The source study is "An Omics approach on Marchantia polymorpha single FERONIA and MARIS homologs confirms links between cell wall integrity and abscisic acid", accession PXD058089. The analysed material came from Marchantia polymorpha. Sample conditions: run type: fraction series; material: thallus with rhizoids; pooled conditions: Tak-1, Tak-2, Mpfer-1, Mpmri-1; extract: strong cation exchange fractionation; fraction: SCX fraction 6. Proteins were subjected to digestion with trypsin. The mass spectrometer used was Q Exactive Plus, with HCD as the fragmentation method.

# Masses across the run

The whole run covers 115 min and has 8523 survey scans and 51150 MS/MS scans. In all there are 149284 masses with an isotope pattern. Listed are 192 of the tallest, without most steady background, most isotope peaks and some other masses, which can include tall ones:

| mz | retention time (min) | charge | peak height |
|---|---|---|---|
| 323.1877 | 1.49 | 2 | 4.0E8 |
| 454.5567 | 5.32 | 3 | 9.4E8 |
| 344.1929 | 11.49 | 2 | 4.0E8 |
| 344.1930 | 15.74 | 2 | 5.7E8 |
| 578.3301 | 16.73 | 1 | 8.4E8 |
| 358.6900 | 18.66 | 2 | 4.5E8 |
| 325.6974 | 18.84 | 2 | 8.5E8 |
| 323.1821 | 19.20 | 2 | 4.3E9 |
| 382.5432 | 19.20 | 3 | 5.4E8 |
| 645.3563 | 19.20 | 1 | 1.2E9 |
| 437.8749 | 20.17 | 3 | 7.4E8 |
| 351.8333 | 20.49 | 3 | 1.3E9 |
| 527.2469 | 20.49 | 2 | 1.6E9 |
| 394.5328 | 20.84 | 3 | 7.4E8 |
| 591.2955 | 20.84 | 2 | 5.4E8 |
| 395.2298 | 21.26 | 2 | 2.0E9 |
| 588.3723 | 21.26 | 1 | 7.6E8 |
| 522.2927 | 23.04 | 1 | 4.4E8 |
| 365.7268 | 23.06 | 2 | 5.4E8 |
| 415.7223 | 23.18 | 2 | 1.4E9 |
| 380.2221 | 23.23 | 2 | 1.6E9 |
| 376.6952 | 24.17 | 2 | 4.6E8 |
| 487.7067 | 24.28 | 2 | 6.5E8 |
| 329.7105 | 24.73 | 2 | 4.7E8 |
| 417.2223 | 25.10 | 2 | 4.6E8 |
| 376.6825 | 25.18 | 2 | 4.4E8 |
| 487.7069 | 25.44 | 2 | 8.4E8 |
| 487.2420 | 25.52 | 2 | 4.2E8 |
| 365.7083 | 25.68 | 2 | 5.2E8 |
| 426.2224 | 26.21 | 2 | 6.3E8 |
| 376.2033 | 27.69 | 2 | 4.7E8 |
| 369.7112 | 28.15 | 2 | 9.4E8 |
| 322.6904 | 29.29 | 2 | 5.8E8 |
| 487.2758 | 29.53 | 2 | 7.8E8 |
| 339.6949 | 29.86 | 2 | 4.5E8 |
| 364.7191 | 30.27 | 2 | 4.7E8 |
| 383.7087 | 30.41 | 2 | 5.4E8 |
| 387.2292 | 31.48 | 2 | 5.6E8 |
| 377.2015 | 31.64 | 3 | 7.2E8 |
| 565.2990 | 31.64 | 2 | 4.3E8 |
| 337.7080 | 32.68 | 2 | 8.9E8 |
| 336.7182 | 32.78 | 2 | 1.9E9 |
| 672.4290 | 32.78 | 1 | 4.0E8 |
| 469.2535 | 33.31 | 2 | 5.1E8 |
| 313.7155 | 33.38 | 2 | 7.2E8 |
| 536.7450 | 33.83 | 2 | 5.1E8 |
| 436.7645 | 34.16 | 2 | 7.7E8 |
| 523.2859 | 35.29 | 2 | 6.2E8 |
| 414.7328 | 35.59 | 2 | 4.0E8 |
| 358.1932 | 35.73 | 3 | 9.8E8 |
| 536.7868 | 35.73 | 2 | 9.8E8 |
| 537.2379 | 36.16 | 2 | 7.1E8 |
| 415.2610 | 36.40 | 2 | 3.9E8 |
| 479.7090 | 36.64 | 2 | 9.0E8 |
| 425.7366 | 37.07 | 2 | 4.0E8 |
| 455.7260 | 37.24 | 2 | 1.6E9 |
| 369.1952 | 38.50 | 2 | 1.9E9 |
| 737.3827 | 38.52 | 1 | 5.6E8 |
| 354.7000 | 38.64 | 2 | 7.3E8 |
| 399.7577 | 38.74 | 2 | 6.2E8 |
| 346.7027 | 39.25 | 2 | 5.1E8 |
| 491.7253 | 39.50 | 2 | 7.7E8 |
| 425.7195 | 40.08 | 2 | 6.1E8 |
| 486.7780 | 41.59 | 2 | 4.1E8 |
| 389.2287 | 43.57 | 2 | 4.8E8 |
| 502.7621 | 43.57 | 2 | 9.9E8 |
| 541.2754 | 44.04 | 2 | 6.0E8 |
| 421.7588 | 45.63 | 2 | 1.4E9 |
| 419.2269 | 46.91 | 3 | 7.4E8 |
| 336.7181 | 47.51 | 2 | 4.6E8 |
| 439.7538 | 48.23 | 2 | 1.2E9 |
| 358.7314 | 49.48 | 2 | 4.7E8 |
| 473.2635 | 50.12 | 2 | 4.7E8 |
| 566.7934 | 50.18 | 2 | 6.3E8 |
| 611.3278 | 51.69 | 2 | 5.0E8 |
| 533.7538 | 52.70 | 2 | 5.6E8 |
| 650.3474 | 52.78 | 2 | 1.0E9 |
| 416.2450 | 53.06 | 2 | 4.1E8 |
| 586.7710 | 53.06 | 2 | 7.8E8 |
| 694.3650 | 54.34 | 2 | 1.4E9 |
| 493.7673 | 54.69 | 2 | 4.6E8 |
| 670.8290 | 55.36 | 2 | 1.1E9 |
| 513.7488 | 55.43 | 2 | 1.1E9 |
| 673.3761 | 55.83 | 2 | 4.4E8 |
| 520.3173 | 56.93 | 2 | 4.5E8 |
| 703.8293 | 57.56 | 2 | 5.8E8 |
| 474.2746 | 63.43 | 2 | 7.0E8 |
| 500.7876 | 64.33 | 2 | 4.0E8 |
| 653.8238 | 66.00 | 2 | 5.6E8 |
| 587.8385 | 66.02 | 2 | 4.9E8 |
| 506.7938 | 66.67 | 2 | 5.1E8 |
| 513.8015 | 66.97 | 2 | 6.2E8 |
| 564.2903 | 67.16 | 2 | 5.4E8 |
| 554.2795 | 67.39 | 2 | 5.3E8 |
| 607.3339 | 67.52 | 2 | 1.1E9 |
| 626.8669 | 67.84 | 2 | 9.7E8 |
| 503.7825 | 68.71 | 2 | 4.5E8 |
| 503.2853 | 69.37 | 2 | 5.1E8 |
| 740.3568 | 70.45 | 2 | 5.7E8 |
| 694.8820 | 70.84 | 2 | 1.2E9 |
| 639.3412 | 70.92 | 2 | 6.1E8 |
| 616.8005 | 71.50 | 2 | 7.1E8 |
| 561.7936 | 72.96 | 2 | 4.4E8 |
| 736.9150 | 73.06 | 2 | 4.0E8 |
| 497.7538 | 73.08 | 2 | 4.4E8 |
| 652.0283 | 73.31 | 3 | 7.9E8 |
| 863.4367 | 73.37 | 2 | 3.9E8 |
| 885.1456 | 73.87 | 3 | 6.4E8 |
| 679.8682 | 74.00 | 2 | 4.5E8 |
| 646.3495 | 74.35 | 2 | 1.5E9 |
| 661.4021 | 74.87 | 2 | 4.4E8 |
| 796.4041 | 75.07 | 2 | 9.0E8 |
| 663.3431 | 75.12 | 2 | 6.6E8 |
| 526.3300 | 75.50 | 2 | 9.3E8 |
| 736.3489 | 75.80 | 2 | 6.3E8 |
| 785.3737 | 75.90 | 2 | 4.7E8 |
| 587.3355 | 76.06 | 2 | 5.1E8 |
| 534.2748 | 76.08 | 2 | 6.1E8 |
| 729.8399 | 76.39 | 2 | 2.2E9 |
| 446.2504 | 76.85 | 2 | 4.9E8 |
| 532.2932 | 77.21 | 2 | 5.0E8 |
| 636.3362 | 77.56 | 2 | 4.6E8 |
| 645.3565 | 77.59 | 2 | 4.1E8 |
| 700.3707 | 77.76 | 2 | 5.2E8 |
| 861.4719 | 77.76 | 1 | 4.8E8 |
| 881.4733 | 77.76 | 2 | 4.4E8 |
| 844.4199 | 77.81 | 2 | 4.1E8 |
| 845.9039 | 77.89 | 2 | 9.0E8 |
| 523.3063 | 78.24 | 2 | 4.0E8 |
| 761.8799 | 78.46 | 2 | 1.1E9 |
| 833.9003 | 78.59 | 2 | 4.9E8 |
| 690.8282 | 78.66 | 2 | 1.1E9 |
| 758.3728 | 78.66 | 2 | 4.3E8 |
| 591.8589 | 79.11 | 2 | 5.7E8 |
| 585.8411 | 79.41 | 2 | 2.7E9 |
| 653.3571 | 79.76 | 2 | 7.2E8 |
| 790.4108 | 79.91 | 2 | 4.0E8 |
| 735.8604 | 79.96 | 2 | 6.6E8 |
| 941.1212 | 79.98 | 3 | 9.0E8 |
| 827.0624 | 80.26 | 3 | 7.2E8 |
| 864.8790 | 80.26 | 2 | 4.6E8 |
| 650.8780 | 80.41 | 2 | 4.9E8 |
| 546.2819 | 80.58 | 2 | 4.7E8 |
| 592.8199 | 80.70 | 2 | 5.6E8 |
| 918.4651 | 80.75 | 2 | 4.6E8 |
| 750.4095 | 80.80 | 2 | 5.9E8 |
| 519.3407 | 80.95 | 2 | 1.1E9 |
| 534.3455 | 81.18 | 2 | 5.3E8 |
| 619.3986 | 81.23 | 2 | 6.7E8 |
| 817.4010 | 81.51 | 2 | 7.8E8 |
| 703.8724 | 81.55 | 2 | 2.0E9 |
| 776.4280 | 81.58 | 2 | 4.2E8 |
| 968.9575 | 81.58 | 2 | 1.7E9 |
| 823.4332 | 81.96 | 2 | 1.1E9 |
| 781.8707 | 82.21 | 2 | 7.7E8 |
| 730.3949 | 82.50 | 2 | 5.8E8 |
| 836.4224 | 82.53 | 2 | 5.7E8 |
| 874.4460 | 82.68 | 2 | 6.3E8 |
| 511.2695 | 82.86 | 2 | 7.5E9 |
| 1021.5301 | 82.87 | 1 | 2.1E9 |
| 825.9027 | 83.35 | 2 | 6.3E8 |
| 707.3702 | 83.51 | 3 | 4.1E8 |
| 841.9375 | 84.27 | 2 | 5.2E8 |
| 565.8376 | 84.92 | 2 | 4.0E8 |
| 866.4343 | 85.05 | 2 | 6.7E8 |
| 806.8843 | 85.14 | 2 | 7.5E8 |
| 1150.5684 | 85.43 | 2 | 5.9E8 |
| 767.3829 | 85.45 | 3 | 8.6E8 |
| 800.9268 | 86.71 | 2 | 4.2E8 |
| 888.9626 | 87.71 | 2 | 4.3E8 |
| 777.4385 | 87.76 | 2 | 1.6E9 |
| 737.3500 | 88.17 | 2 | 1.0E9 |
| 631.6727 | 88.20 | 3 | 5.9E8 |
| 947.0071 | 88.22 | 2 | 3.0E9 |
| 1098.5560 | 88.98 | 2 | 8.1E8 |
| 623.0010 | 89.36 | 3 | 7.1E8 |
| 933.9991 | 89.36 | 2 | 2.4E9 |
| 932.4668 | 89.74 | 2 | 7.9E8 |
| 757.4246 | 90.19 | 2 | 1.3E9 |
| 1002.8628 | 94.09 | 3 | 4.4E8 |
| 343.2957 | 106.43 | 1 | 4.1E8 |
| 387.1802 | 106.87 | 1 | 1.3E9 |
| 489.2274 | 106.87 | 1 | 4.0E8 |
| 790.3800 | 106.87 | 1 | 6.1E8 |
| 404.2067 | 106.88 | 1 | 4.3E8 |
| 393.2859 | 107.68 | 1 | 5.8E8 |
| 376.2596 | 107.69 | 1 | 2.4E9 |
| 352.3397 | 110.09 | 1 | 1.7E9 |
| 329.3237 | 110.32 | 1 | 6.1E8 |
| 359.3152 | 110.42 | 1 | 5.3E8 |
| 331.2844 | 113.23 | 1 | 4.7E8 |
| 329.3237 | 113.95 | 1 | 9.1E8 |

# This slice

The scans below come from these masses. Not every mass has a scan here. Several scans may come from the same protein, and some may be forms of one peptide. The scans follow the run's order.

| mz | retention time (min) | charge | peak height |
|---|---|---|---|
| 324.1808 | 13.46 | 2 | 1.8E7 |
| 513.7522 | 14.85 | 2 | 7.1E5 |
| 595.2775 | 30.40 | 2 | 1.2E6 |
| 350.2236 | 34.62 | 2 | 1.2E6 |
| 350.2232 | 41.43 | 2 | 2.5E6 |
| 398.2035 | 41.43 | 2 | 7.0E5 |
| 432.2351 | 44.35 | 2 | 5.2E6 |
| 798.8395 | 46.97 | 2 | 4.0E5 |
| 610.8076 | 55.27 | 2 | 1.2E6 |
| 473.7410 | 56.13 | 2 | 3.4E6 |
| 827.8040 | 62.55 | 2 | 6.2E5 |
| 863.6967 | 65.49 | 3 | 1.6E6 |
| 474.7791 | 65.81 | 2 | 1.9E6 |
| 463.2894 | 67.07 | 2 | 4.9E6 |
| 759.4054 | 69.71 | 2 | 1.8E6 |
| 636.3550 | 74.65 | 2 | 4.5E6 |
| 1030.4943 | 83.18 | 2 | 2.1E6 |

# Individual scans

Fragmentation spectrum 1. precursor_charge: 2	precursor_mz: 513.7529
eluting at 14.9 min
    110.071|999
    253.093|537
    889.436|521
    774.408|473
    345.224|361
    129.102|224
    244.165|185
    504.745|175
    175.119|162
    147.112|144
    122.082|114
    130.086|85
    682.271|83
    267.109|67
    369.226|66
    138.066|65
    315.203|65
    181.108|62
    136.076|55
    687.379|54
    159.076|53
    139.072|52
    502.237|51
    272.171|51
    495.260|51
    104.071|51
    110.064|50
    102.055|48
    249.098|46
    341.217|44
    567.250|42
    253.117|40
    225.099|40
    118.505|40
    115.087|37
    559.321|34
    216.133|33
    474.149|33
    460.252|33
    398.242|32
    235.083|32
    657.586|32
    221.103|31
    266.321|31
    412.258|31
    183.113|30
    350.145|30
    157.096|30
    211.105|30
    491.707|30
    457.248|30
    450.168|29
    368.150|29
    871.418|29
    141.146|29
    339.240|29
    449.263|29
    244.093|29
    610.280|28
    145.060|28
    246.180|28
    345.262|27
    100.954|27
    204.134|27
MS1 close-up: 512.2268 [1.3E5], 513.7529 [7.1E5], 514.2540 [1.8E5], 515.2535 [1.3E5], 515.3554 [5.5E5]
Ions assigned:
175.119 → y1 +R
345.224 → y3 +GI
460.252 → y4 +D
559.321 → y5 +V
687.379 → y6 +Q
774.408 → y7 +S
889.436 → y8 +D
253.093 → b2 +HD
567.250 → b5 +SQV
682.271 → b6 +D
871.418 → y8-H2O
235.083 → b2-H2O
450.168 → b4-H2O
225.099 → a2
504.745 → p-H2O 2+
110.071 → imm. H
Plausible peptides:
1) HDSQVDGIR, probability 99%
Source protein: VWFA domain-containing protein (MARPO_0130s0041, A0A2R6W8B6)

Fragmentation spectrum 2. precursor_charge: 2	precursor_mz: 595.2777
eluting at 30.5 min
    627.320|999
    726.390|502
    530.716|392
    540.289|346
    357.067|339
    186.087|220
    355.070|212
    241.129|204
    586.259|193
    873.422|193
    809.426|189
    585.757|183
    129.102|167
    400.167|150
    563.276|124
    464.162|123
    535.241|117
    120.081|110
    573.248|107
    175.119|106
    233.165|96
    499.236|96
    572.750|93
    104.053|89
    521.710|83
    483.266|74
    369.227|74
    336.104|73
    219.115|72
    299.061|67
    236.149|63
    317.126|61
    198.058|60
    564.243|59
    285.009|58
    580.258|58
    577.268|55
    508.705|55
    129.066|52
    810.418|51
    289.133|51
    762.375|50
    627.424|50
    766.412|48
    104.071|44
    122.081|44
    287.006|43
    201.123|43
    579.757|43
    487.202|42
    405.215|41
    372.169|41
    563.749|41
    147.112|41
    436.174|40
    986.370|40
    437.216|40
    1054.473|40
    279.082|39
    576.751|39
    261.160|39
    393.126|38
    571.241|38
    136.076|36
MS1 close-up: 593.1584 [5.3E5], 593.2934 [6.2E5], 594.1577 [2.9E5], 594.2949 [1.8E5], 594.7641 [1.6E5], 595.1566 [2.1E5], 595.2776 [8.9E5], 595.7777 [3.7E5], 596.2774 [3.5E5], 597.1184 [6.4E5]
Ions assigned:
175.119 → y1 +R
369.227 → y3 +PP
483.266 → y5 +GG
540.289 → y6 +G
627.320 → y7 +S
726.390 → y8 +V
873.422 → y9 +M[+15.9949]
437.216 → y9 2+
129.066 → b2 +AG
186.087 → b3 +G
317.126 → b4 +M
464.162 → b5 +M[+15.9949]
809.426 → y9-CH4SO
405.215 → y9-CH4SO 2+
400.167 → b5-CH4SO
499.236 → b6-CH4SO
289.133 → a4
563.276 → p-CH4SO 2+
336.104 → GMM[+15.9949] internal
393.126 → GGMM[+15.9949] internal
104.053 → imm. M
Plausible peptides:
1) AGGMM[+15.9949]VSGGGPPR, probability 99%
Source protein: Major facilitator superfamily (MFS) profile domain-containing protein (AXG93_3241s1020, A0A176W9Q8)

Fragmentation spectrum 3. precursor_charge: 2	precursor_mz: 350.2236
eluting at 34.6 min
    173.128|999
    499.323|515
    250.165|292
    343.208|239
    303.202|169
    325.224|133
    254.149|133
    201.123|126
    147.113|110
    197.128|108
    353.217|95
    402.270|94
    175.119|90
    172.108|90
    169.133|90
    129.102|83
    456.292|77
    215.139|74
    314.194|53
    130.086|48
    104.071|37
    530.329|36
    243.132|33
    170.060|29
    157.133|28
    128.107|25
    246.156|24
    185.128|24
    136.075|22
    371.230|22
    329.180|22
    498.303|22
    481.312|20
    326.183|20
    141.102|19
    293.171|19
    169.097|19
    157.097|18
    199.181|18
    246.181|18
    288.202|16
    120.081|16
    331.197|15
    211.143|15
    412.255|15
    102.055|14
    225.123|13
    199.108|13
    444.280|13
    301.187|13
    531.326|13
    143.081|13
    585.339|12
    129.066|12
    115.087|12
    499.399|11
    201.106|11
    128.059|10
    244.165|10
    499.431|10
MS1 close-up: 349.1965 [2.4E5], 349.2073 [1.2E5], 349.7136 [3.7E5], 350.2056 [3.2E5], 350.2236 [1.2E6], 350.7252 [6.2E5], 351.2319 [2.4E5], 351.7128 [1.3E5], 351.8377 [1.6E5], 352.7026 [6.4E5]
Ions assigned:
147.113 → y1 +K
246.181 → y2 +V
303.202 → y3 +G
402.270 → y4 +V
499.323 → y5 +P
250.165 → y5 2+
201.123 → b2 +SL
129.102 → y1-H2O
130.086 → y1-NH3
173.128 → a2
157.097 → VG internal
169.133 → PV-CO internal
197.128 → PV internal
211.143 → LP internal
254.149 → PVG internal
353.217 → PVGV internal
Plausible peptides:
1) SLPVGVK, probability 95%
Source protein: VWFA domain-containing protein (MARPO_0130s0041, A0A2R6W8B6)

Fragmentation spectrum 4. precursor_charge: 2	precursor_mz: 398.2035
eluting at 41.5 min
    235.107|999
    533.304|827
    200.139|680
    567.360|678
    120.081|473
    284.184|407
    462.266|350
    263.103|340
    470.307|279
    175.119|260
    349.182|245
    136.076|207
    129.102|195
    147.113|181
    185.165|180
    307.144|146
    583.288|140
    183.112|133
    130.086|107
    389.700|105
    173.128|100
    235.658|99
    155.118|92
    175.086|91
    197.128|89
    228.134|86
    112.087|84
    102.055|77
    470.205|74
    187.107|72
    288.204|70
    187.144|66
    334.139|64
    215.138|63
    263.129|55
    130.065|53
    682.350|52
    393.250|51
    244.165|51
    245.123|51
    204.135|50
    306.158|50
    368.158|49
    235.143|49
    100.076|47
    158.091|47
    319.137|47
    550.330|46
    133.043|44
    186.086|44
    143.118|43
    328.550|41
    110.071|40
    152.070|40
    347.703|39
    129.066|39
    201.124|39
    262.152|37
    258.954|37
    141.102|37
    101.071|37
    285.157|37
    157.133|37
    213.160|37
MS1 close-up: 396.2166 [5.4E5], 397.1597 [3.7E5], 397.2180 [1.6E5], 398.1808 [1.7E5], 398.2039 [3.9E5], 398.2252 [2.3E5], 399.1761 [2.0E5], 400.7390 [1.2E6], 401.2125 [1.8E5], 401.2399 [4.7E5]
Ions assigned:
175.119 → y1 +R
262.152 → y2 +S
349.182 → y3 +S
462.266 → y4 +L
533.304 → y5 +A
263.103 → b2 +DF
334.139 → b3 +A
158.091 → y1-NH3
245.123 → y2-NH3
235.107 → a2
112.087 → imm. R-NH3
120.081 → imm. F
Plausible peptides:
1) DFALSSR, probability 98%
Source protein: F-box domain-containing protein (AXG93_3822s1190, A0A176WLG0)

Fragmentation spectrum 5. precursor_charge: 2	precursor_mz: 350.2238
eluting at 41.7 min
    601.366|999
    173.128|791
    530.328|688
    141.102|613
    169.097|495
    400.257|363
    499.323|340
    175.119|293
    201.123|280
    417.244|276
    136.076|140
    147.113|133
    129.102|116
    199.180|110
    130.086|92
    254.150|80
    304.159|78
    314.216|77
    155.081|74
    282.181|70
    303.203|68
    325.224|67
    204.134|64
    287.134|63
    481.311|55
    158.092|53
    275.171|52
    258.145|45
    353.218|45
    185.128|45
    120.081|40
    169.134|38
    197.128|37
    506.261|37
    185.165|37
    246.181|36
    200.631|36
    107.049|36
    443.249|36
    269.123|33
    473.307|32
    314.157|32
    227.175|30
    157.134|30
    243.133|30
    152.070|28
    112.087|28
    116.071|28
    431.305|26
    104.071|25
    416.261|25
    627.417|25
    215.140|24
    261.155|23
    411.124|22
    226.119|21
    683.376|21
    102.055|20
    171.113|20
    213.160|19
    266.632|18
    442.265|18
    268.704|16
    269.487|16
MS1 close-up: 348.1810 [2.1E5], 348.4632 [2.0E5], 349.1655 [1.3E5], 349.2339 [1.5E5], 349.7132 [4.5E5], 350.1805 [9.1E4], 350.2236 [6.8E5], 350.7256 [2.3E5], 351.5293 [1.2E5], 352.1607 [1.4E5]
Ions assigned:
147.113 → y1 +K
246.181 → y2 +V
303.203 → y3 +G
400.257 → y4 +P
200.631 → y4 2+
499.323 → y5 +V
201.123 → b2 +SI
129.102 → y1-H2O
130.086 → y1-NH3
282.181 → b3-H2O
173.128 → a2
254.150 → VPG internal
353.218 → VPGV internal
Plausible peptides:
1) SIVPGVK, probability 75%

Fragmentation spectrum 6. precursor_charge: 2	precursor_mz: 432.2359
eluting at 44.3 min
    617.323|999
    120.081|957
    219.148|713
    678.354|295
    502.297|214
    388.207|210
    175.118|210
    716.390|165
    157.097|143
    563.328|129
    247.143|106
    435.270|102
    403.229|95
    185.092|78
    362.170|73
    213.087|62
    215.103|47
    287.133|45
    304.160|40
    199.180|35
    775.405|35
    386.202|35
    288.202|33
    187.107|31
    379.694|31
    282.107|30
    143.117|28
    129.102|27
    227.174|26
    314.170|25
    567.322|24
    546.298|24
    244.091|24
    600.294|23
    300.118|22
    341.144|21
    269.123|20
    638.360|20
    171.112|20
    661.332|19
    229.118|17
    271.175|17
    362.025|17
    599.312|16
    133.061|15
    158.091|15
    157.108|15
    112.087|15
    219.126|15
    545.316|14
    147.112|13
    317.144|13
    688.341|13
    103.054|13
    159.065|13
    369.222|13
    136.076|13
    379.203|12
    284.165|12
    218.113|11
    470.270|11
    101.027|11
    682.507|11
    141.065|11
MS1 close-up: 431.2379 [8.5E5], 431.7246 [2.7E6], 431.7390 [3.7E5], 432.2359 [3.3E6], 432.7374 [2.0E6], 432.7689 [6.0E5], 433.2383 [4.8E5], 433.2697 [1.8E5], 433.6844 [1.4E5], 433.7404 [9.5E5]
Ions assigned:
175.118 → y1 +R
304.160 → y2 +E
403.229 → y3 +V
502.297 → y4 +V
617.323 → y5 +D
716.390 → y6 +V
247.143 → b2 +FV
362.170 → b3 +D
157.108 → y1-H2O
158.091 → y1-NH3
287.133 → y2-NH3
386.202 → y3-NH3
599.312 → y5-H2O
600.294 → y5-NH3
219.148 → a2
187.107 → VD-CO internal
215.103 → VD internal
229.118 → VE internal
314.170 → VDV internal
112.087 → imm. R-NH3
120.081 → imm. F
Plausible peptides:
1) FVDVVER, probability 99%
Source protein: VWFA domain-containing protein (MARPO_0130s0041, A0A2R6W8B6)
Likely co-fragmented peptide: SPDQFLR, charge 2, m/z 431.72; its peaks: b2 185.092, y2 288.202, b3 300.118, y3 435.270, y4 563.328, y5 678.354, y6 775.405

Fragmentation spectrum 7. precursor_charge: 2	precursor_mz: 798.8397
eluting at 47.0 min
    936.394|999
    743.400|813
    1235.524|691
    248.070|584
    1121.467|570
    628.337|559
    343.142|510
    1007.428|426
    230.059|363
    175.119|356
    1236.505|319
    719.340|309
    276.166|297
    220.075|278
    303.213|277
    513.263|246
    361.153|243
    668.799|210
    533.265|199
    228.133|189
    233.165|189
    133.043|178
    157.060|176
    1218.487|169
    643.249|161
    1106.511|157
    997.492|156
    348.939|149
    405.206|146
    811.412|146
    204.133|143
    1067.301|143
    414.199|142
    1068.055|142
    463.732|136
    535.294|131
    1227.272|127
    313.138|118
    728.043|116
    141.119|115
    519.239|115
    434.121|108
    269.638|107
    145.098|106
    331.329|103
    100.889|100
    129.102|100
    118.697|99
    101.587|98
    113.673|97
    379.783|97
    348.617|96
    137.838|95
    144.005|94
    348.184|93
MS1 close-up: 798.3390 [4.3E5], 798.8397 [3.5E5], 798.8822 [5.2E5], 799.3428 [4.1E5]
Ions assigned:
175.119 → y1 +R
276.166 → y2 +T
405.206 → y3 +E
533.265 → y4 +Q
719.340 → y5 +W
936.394 → y7 +GC[+57.0215]
1007.428 → y8 +A
1121.467 → y9 +N
1235.524 → y10 +N
248.070 → b2 +C[+57.0215]S
361.153 → b3 +I
1218.487 → y10-NH3
230.059 → b2-H2O
343.142 → b3-H2O
643.249 → b6-NH3
133.043 → a1
220.075 → a2
228.133 → IN internal
Plausible peptides:
1) C[+57.0215]SINNAGC[+57.0215]WQETR via the M+1 peak, probability 99%
Source protein: EGF-like calcium-binding domain-containing protein (Mp_7g13540, A0AAF6BZ78)

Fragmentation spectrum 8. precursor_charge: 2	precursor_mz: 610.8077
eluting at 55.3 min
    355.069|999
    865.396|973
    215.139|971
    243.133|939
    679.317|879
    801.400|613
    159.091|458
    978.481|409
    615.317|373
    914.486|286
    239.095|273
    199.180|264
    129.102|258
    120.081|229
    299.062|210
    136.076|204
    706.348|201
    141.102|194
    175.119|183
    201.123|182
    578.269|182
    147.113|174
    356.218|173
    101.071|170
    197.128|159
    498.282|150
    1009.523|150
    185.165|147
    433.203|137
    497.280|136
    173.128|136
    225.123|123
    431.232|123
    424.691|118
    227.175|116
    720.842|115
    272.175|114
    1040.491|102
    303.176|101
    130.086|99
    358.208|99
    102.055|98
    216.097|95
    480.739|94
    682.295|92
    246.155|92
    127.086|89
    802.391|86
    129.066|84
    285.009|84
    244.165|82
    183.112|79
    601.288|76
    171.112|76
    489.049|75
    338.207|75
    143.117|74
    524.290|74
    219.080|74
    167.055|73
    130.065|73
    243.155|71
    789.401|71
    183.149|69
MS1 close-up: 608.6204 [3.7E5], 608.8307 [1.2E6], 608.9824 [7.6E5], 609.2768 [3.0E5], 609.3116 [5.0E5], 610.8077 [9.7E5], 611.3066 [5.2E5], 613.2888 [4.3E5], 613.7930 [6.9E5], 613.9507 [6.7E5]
Ions assigned:
175.119 → y1 +R
246.155 → y2 +A
303.176 → y3 +G
431.232 → y4 +Q
578.269 → y5 +M[+15.9949]
679.317 → y6 +T
865.396 → y7 +W
433.203 → y7 2+
978.481 → y8 +I
243.133 → b2 +EI
356.218 → b3 +I
615.317 → y6-CH4SO
801.400 → y7-CH4SO
424.691 → y7-NH3 2+
914.486 → y8-CH4SO
480.739 → y8-H2O 2+
225.123 → b2-H2O
338.207 → b3-H2O
524.290 → b4-H2O
102.055 → a1
215.139 → a2
129.066 → GA internal
199.180 → II-CO internal
227.175 → II internal
101.071 → imm. Q
159.091 → imm. W
Plausible peptides:
1) EIIWTM[+15.9949]QGAR, probability 99%
Source protein: COBRA C-terminal domain-containing protein (AXG93_4577s1060, A0A176W6S7)

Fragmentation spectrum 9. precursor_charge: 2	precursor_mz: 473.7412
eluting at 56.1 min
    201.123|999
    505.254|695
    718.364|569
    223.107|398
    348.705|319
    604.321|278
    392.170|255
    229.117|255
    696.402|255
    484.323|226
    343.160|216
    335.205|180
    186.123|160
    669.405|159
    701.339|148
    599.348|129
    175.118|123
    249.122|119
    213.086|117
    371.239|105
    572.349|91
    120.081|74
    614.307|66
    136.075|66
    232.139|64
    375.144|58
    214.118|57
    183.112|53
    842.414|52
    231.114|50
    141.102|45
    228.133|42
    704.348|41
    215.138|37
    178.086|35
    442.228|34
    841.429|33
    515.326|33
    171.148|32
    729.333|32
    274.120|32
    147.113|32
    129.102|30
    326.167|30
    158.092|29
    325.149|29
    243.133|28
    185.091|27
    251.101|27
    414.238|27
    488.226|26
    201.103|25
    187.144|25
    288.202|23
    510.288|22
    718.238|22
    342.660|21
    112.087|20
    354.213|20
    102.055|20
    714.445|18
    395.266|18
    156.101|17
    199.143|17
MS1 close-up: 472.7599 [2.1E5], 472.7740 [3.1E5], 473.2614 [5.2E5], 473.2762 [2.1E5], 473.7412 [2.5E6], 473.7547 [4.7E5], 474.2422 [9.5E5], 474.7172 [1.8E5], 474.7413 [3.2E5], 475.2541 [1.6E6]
Ions assigned:
175.118 → y1 +R
232.139 → y2 +G
392.170 → y3 +C[+57.0215]
505.254 → y4 +L
604.321 → y5 +V
718.364 → y6 +N
229.117 → b2 +DL
343.160 → b3 +N
442.228 → b4 +V
158.092 → y1-NH3
375.144 → y3-NH3
488.226 → y4-NH3
701.339 → y6-NH3
325.149 → b3-H2O
201.123 → a2
186.123 → NV-CO internal
214.118 → NV internal
228.133 → LN internal
274.120 → LC[+57.0215] internal
112.087 → imm. R-NH3
Plausible peptides:
1) DLNVLC[+57.0215]GR, probability 99%
Source protein: Nudix hydrolase domain-containing protein (AXG93_1617s1230, A0A176W6P6)

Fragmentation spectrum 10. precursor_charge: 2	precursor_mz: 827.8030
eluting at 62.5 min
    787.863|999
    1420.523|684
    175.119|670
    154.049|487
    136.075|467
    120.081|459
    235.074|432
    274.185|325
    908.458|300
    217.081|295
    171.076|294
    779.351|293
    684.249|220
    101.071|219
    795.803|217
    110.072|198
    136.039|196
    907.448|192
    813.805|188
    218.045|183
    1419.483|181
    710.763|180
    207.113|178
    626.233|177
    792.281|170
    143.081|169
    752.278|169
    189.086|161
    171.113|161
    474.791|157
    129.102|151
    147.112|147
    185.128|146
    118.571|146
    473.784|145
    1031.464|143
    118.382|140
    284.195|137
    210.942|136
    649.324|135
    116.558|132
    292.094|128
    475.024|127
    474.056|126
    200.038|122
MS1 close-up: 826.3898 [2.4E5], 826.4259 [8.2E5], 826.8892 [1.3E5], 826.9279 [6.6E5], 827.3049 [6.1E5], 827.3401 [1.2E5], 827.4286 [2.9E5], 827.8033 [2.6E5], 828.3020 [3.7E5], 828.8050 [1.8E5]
Ions assigned: no ion series assigned
Plausible peptides: unassigned

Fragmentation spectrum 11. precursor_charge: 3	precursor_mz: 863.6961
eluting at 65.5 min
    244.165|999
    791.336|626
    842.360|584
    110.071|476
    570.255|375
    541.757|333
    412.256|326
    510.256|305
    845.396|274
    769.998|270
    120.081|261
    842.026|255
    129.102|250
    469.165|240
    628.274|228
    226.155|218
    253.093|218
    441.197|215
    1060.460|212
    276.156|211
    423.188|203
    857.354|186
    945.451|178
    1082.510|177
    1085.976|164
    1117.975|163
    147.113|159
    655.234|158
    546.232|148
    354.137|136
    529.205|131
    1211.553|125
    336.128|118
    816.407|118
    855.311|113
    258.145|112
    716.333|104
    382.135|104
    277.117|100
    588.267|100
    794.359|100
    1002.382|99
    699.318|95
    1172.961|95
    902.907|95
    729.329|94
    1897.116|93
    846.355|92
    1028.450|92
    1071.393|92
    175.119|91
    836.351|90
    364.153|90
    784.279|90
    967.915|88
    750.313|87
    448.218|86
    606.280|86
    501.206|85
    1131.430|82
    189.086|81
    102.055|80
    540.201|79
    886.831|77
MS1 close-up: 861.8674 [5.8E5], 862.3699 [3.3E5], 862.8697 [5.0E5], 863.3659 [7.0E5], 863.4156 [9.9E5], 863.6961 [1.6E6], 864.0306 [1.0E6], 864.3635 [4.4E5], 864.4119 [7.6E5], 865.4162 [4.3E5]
Ions assigned:
147.113 → y1 +K
244.165 → y2 +P
412.256 → y4 +PA
816.407 → y8
945.451 → y9 +E
1082.510 → y10 +H
541.757 → y10 2+
1211.553 → y11 +E
606.280 → y11 2+
729.329 → y13 2+ +M[+15.9949]V
902.907 → y16 2+ +AFE
1060.460 → y19 2+ +ADE
1117.975 → y20 2+ +D
791.336 → y21 3+ +H
354.137 → b3 +SEH
469.165 → b4 +D
540.201 → b5 +A
655.234 → b6 +D
784.279 → b7 +E
855.311 → b8 +A
1002.382 → b9 +F
1131.430 → b10 +E
886.831 → b15 2+
1172.961 → b21 2+
129.102 → y1-H2O
226.155 → y2-H2O
1085.976 → y20-CH4SO 2+
336.128 → b3-H2O
189.086 → a2
842.026 → p-CH4SO 3+
857.354 → p-H2O 3+
253.093 → HD internal
277.117 → FE internal
382.135 → EHD internal
102.055 → imm. E
110.071 → imm. H
120.081 → imm. F
842.360 → p-CH4SO 3+ 13C
Plausible peptides:
1) SEHDADEAFEM[+15.9949]VEHEESSTPAPK via the M+1 peak, probability 99%
Source protein: VWFA domain-containing protein (MARPO_0130s0041, A0A2R6W8B6)

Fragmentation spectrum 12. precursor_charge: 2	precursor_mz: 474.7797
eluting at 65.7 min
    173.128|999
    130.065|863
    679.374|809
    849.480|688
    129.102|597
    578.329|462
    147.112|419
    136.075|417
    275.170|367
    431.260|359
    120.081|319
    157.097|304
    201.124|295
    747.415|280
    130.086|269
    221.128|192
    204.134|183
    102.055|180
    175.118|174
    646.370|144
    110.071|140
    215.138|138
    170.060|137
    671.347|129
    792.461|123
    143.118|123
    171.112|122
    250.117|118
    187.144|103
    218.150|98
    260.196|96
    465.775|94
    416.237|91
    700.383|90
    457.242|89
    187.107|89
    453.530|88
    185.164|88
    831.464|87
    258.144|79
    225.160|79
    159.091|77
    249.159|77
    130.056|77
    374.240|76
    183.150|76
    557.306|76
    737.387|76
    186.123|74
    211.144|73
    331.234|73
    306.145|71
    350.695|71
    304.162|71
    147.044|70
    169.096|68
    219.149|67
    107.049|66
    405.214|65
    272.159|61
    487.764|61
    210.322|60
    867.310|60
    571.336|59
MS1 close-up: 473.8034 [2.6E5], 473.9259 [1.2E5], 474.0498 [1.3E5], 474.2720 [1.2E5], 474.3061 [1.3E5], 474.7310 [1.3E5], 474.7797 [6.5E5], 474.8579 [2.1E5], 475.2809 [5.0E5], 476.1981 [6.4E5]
Ions assigned:
147.112 → y1 +K
204.134 → y2 +G
275.170 → y3 +A
374.240 → y4 +V
431.260 → y5 +G
578.329 → y6 +F
679.374 → y7 +T
792.461 → y8 +L
849.480 → y9 +G
157.097 → b2 +VG
130.086 → y1-NH3
186.123 → y2-H2O
187.107 → y2-NH3
258.144 → y3-NH3
831.464 → y9-H2O
416.237 → y9-H2O 2+
557.306 → b6-H2O
129.102 → a2
465.775 → p-H2O 2+
143.118 → GL-CO internal
171.112 → GL internal
187.144 → LT-CO internal
215.138 → LT internal
272.159 → GLT internal
304.162 → FGV internal
306.145 → TFG internal
405.214 → TFGV internal
120.081 → imm. F
Plausible peptides:
1) VGLTFGVAGK, probability 99%
Source protein: VWFA domain-containing protein (MARPO_0130s0041, A0A2R6W8B6)

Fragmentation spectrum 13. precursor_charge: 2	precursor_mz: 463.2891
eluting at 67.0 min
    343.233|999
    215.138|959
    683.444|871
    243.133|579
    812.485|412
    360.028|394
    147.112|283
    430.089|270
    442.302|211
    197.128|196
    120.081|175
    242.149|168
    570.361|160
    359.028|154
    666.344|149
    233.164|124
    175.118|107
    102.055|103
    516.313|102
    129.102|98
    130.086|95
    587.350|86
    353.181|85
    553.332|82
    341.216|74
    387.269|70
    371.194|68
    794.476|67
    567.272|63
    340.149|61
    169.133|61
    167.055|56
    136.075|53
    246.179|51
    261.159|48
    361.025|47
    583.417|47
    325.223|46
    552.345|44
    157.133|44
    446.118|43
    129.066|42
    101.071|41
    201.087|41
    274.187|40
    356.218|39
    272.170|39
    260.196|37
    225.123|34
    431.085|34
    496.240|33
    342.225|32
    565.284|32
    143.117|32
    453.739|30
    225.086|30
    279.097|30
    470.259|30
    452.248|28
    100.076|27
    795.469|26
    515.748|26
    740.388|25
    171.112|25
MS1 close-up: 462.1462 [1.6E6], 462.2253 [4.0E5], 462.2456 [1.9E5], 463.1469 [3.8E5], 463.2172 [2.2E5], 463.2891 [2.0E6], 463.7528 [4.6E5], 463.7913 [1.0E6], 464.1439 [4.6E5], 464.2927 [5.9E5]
Ions assigned:
147.112 → y1 +K
246.179 → y2 +V
343.233 → y3 +P
442.302 → y4 +V
570.361 → y5 +Q
683.444 → y6 +L
342.225 → y6 2+
812.485 → y7 +E
243.133 → b2 +LE
356.218 → b3 +L
129.102 → y1-H2O
130.086 → y1-NH3
325.223 → y3-H2O
553.332 → y5-NH3
794.476 → y7-H2O
225.123 → b2-H2O
215.138 → a2
169.133 → VP-CO internal
197.128 → VP internal
242.149 → LQ internal
341.216 → LQV internal
353.181 → ELQ-H2O internal
371.194 → ELQ internal
470.259 → ELQV internal
101.071 → imm. Q
102.055 → imm. E
Plausible peptides:
1) LELQVPVK, probability 99%
Source protein: VWFA domain-containing protein (MARPO_0130s0041, A0A2R6W8B6)

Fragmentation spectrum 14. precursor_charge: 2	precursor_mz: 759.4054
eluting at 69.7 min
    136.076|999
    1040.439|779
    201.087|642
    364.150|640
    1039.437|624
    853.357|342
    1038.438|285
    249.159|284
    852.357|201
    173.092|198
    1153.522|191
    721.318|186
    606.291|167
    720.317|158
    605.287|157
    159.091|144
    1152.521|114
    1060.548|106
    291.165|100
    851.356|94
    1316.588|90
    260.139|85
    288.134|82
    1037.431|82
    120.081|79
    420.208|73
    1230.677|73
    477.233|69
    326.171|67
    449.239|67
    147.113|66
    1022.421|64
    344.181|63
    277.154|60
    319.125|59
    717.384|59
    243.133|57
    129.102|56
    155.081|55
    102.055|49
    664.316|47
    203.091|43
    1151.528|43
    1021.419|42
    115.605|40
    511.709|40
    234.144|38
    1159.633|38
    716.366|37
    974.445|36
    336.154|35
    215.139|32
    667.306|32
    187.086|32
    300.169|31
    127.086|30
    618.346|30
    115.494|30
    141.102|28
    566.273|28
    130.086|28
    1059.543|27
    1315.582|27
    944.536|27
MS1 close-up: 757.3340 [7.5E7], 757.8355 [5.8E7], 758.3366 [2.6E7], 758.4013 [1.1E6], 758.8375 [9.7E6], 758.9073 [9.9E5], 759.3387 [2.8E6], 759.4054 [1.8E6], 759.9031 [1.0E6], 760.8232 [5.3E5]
Ions assigned:
147.113 → y1 +K
618.346 → y6
944.536 → y9 +QVV
1159.633 → y11 +SQ
1230.677 → y12 +A
288.134 → b2 +TW
129.102 → y1-H2O
130.086 → y1-NH3
260.139 → a2
102.055 → imm. E
159.091 → imm. W
Plausible peptides:
1) TWASQQVVTAGELK, probability 90%
Source protein: VWFA domain-containing protein (MARPO_0130s0041, A0A2R6W8B6)

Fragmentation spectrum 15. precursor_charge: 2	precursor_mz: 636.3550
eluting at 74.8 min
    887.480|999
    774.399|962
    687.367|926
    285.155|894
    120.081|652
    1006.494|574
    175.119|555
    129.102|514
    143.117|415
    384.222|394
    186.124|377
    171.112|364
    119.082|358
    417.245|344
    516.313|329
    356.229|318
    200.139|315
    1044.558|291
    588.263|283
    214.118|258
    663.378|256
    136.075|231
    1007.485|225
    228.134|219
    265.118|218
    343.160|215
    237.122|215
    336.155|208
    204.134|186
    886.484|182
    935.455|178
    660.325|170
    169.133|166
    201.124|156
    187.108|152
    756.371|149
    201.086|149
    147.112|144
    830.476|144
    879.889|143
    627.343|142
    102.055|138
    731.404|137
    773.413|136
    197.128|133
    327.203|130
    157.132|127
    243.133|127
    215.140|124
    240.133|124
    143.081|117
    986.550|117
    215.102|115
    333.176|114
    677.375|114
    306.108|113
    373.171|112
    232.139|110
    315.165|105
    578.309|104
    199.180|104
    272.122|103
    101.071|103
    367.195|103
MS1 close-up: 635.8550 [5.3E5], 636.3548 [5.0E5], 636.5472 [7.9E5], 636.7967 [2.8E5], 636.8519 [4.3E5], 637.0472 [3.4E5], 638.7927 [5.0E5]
Ions assigned:
147.112 → y1 +K
204.134 → y2 +G
333.176 → y3 +E
687.367 → y7
774.399 → y8 +S
887.480 → y9 +L
986.550 → y10 +V
171.112 → b2 +GL
285.155 → b3 +N
384.222 → b4 +V
129.102 → y1-H2O
186.124 → y2-H2O
187.108 → y2-NH3
315.165 → y3-H2O
367.195 → b4-NH3
663.378 → b7-H2O
143.117 → a2
356.229 → a4
627.343 → p-NH3 2+
327.203 → LNV internal
102.055 → imm. E
Plausible peptides:
1) GLNVLSPGSLEGK via the M+1 peak, probability 99%
Source protein: EGF-like calcium-binding domain-containing protein (Mp_7g13540, A0AAF6BZ78)

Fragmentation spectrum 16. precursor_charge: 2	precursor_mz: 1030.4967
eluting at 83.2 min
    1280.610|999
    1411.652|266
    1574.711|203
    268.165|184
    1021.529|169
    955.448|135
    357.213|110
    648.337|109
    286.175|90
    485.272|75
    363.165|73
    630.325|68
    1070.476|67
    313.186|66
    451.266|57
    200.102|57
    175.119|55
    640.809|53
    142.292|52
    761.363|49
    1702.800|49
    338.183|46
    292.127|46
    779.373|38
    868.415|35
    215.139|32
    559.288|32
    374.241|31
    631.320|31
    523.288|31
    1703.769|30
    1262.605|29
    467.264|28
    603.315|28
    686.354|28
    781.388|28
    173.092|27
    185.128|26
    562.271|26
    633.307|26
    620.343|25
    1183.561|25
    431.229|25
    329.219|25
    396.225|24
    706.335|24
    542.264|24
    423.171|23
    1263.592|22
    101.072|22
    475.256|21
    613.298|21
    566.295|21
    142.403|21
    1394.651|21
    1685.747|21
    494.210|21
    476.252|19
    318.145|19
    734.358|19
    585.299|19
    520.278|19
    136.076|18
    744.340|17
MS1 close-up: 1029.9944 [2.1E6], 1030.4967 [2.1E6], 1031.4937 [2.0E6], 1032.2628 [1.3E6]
Ions assigned:
175.119 → y1 +R
338.183 → y2 +Y
451.266 → y3 +I
566.295 → y4 +D
781.388 → y6 +SQ
868.415 → y7 +S
955.448 → y8 +S
1070.476 → y9 +D
1183.561 → y10 +L
1280.610 → y11 +P
640.809 → y11 2+
1411.652 → y12 +M
706.335 → y12 2+
1574.711 → y13 +Y
173.092 → b2 +AT
286.175 → b3 +L
357.213 → b4 +A
485.272 → b5 +Q
648.337 → b6 +Y
779.373 → b7 +M
1262.605 → y11-H2O
1263.592 → y11-NH3
1685.747 → y14-NH3
268.165 → b3-H2O
467.264 → b5-H2O
630.325 → b6-H2O
761.363 → b7-H2O
329.219 → a4
620.343 → a6
185.128 → LA internal
200.102 → AQ internal
215.139 → TL internal
292.127 → QY internal
313.186 → LAQ internal
363.165 → AQY internal
423.171 → QYM internal
476.252 → LAQY internal
494.210 → AQYM internal
101.072 → imm. Q
136.076 → imm. Y
Plausible peptides:
1) ATLAQYMPLDSSSQDIYR via the M+1 peak, probability 99%
Source protein: EGF-like calcium-binding domain-containing protein (Mp_7g13540, A0AAF6BZ78)

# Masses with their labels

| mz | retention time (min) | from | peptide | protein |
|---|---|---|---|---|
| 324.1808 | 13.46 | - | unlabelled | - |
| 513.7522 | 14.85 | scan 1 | HDSQVDGIR | VWFA domain-containing protein (A0A2R6W8B6) |
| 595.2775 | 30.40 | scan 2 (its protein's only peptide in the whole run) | AGGMM[+15.9949]VSGGGPPR | Major facilitator superfamily (MFS) profile domain-containing protein (A0A176W9Q8) (rests on one peptide) |
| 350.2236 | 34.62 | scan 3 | SLPVGVK | VWFA domain-containing protein (A0A2R6W8B6) |
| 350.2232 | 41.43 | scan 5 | SIVPGVK (uncertain) | - |
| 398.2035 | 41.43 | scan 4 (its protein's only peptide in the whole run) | DFALSSR | F-box domain-containing protein (A0A176WLG0) (rests on one peptide) |
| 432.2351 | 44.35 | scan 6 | FVDVVER | VWFA domain-containing protein (A0A2R6W8B6) |
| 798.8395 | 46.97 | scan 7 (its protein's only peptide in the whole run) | C[+57.0215]SINNAGC[+57.0215]WQETR via the M+1 peak | EGF-like calcium-binding domain-containing protein (A0AAF6BZ78) (rests on one peptide) |
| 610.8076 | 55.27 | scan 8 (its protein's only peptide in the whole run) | EIIWTM[+15.9949]QGAR | COBRA C-terminal domain-containing protein (A0A176W6S7) (rests on one peptide) |
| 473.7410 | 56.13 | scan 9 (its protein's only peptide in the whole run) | DLNVLC[+57.0215]GR | Nudix hydrolase domain-containing protein (A0A176W6P6) (rests on one peptide) |
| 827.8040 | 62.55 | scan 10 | unlabelled | - |
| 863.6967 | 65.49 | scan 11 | SEHDADEAFEM[+15.9949]VEHEESSTPAPK via the M+1 peak | VWFA domain-containing protein (A0A2R6W8B6) |
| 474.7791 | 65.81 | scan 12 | VGLTFGVAGK | VWFA domain-containing protein (A0A2R6W8B6) |
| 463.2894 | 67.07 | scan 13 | LELQVPVK | VWFA domain-containing protein (A0A2R6W8B6) |
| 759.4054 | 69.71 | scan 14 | TWASQQVVTAGELK | VWFA domain-containing protein (A0A2R6W8B6) |
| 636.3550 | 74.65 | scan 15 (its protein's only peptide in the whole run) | GLNVLSPGSLEGK via the M+1 peak | EGF-like calcium-binding domain-containing protein (A0AAF6BZ78) (rests on one peptide) |
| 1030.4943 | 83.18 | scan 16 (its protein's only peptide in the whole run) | ATLAQYMPLDSSSQDIYR via the M+1 peak | EGF-like calcium-binding domain-containing protein (A0AAF6BZ78) (rests on one peptide) |

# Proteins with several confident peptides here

- Scans 1, 3, 6, 11, 12, 13 and 14: 7 peptides of VWFA domain-containing protein (MARPO_0130s0041, A0A2R6W8B6). These scans cover residues 142-150, 314-320, 486-508, 596-603, 646-652, 657-666 and 910-923 of its 930 residues.
- Scans 7, 15 and 16: 3 peptides of EGF-like calcium-binding domain-containing protein (Mp_7g13540, A0AAF6BZ78). These scans cover residues 38-50, 483-495 and 616-633 of its 640 residues.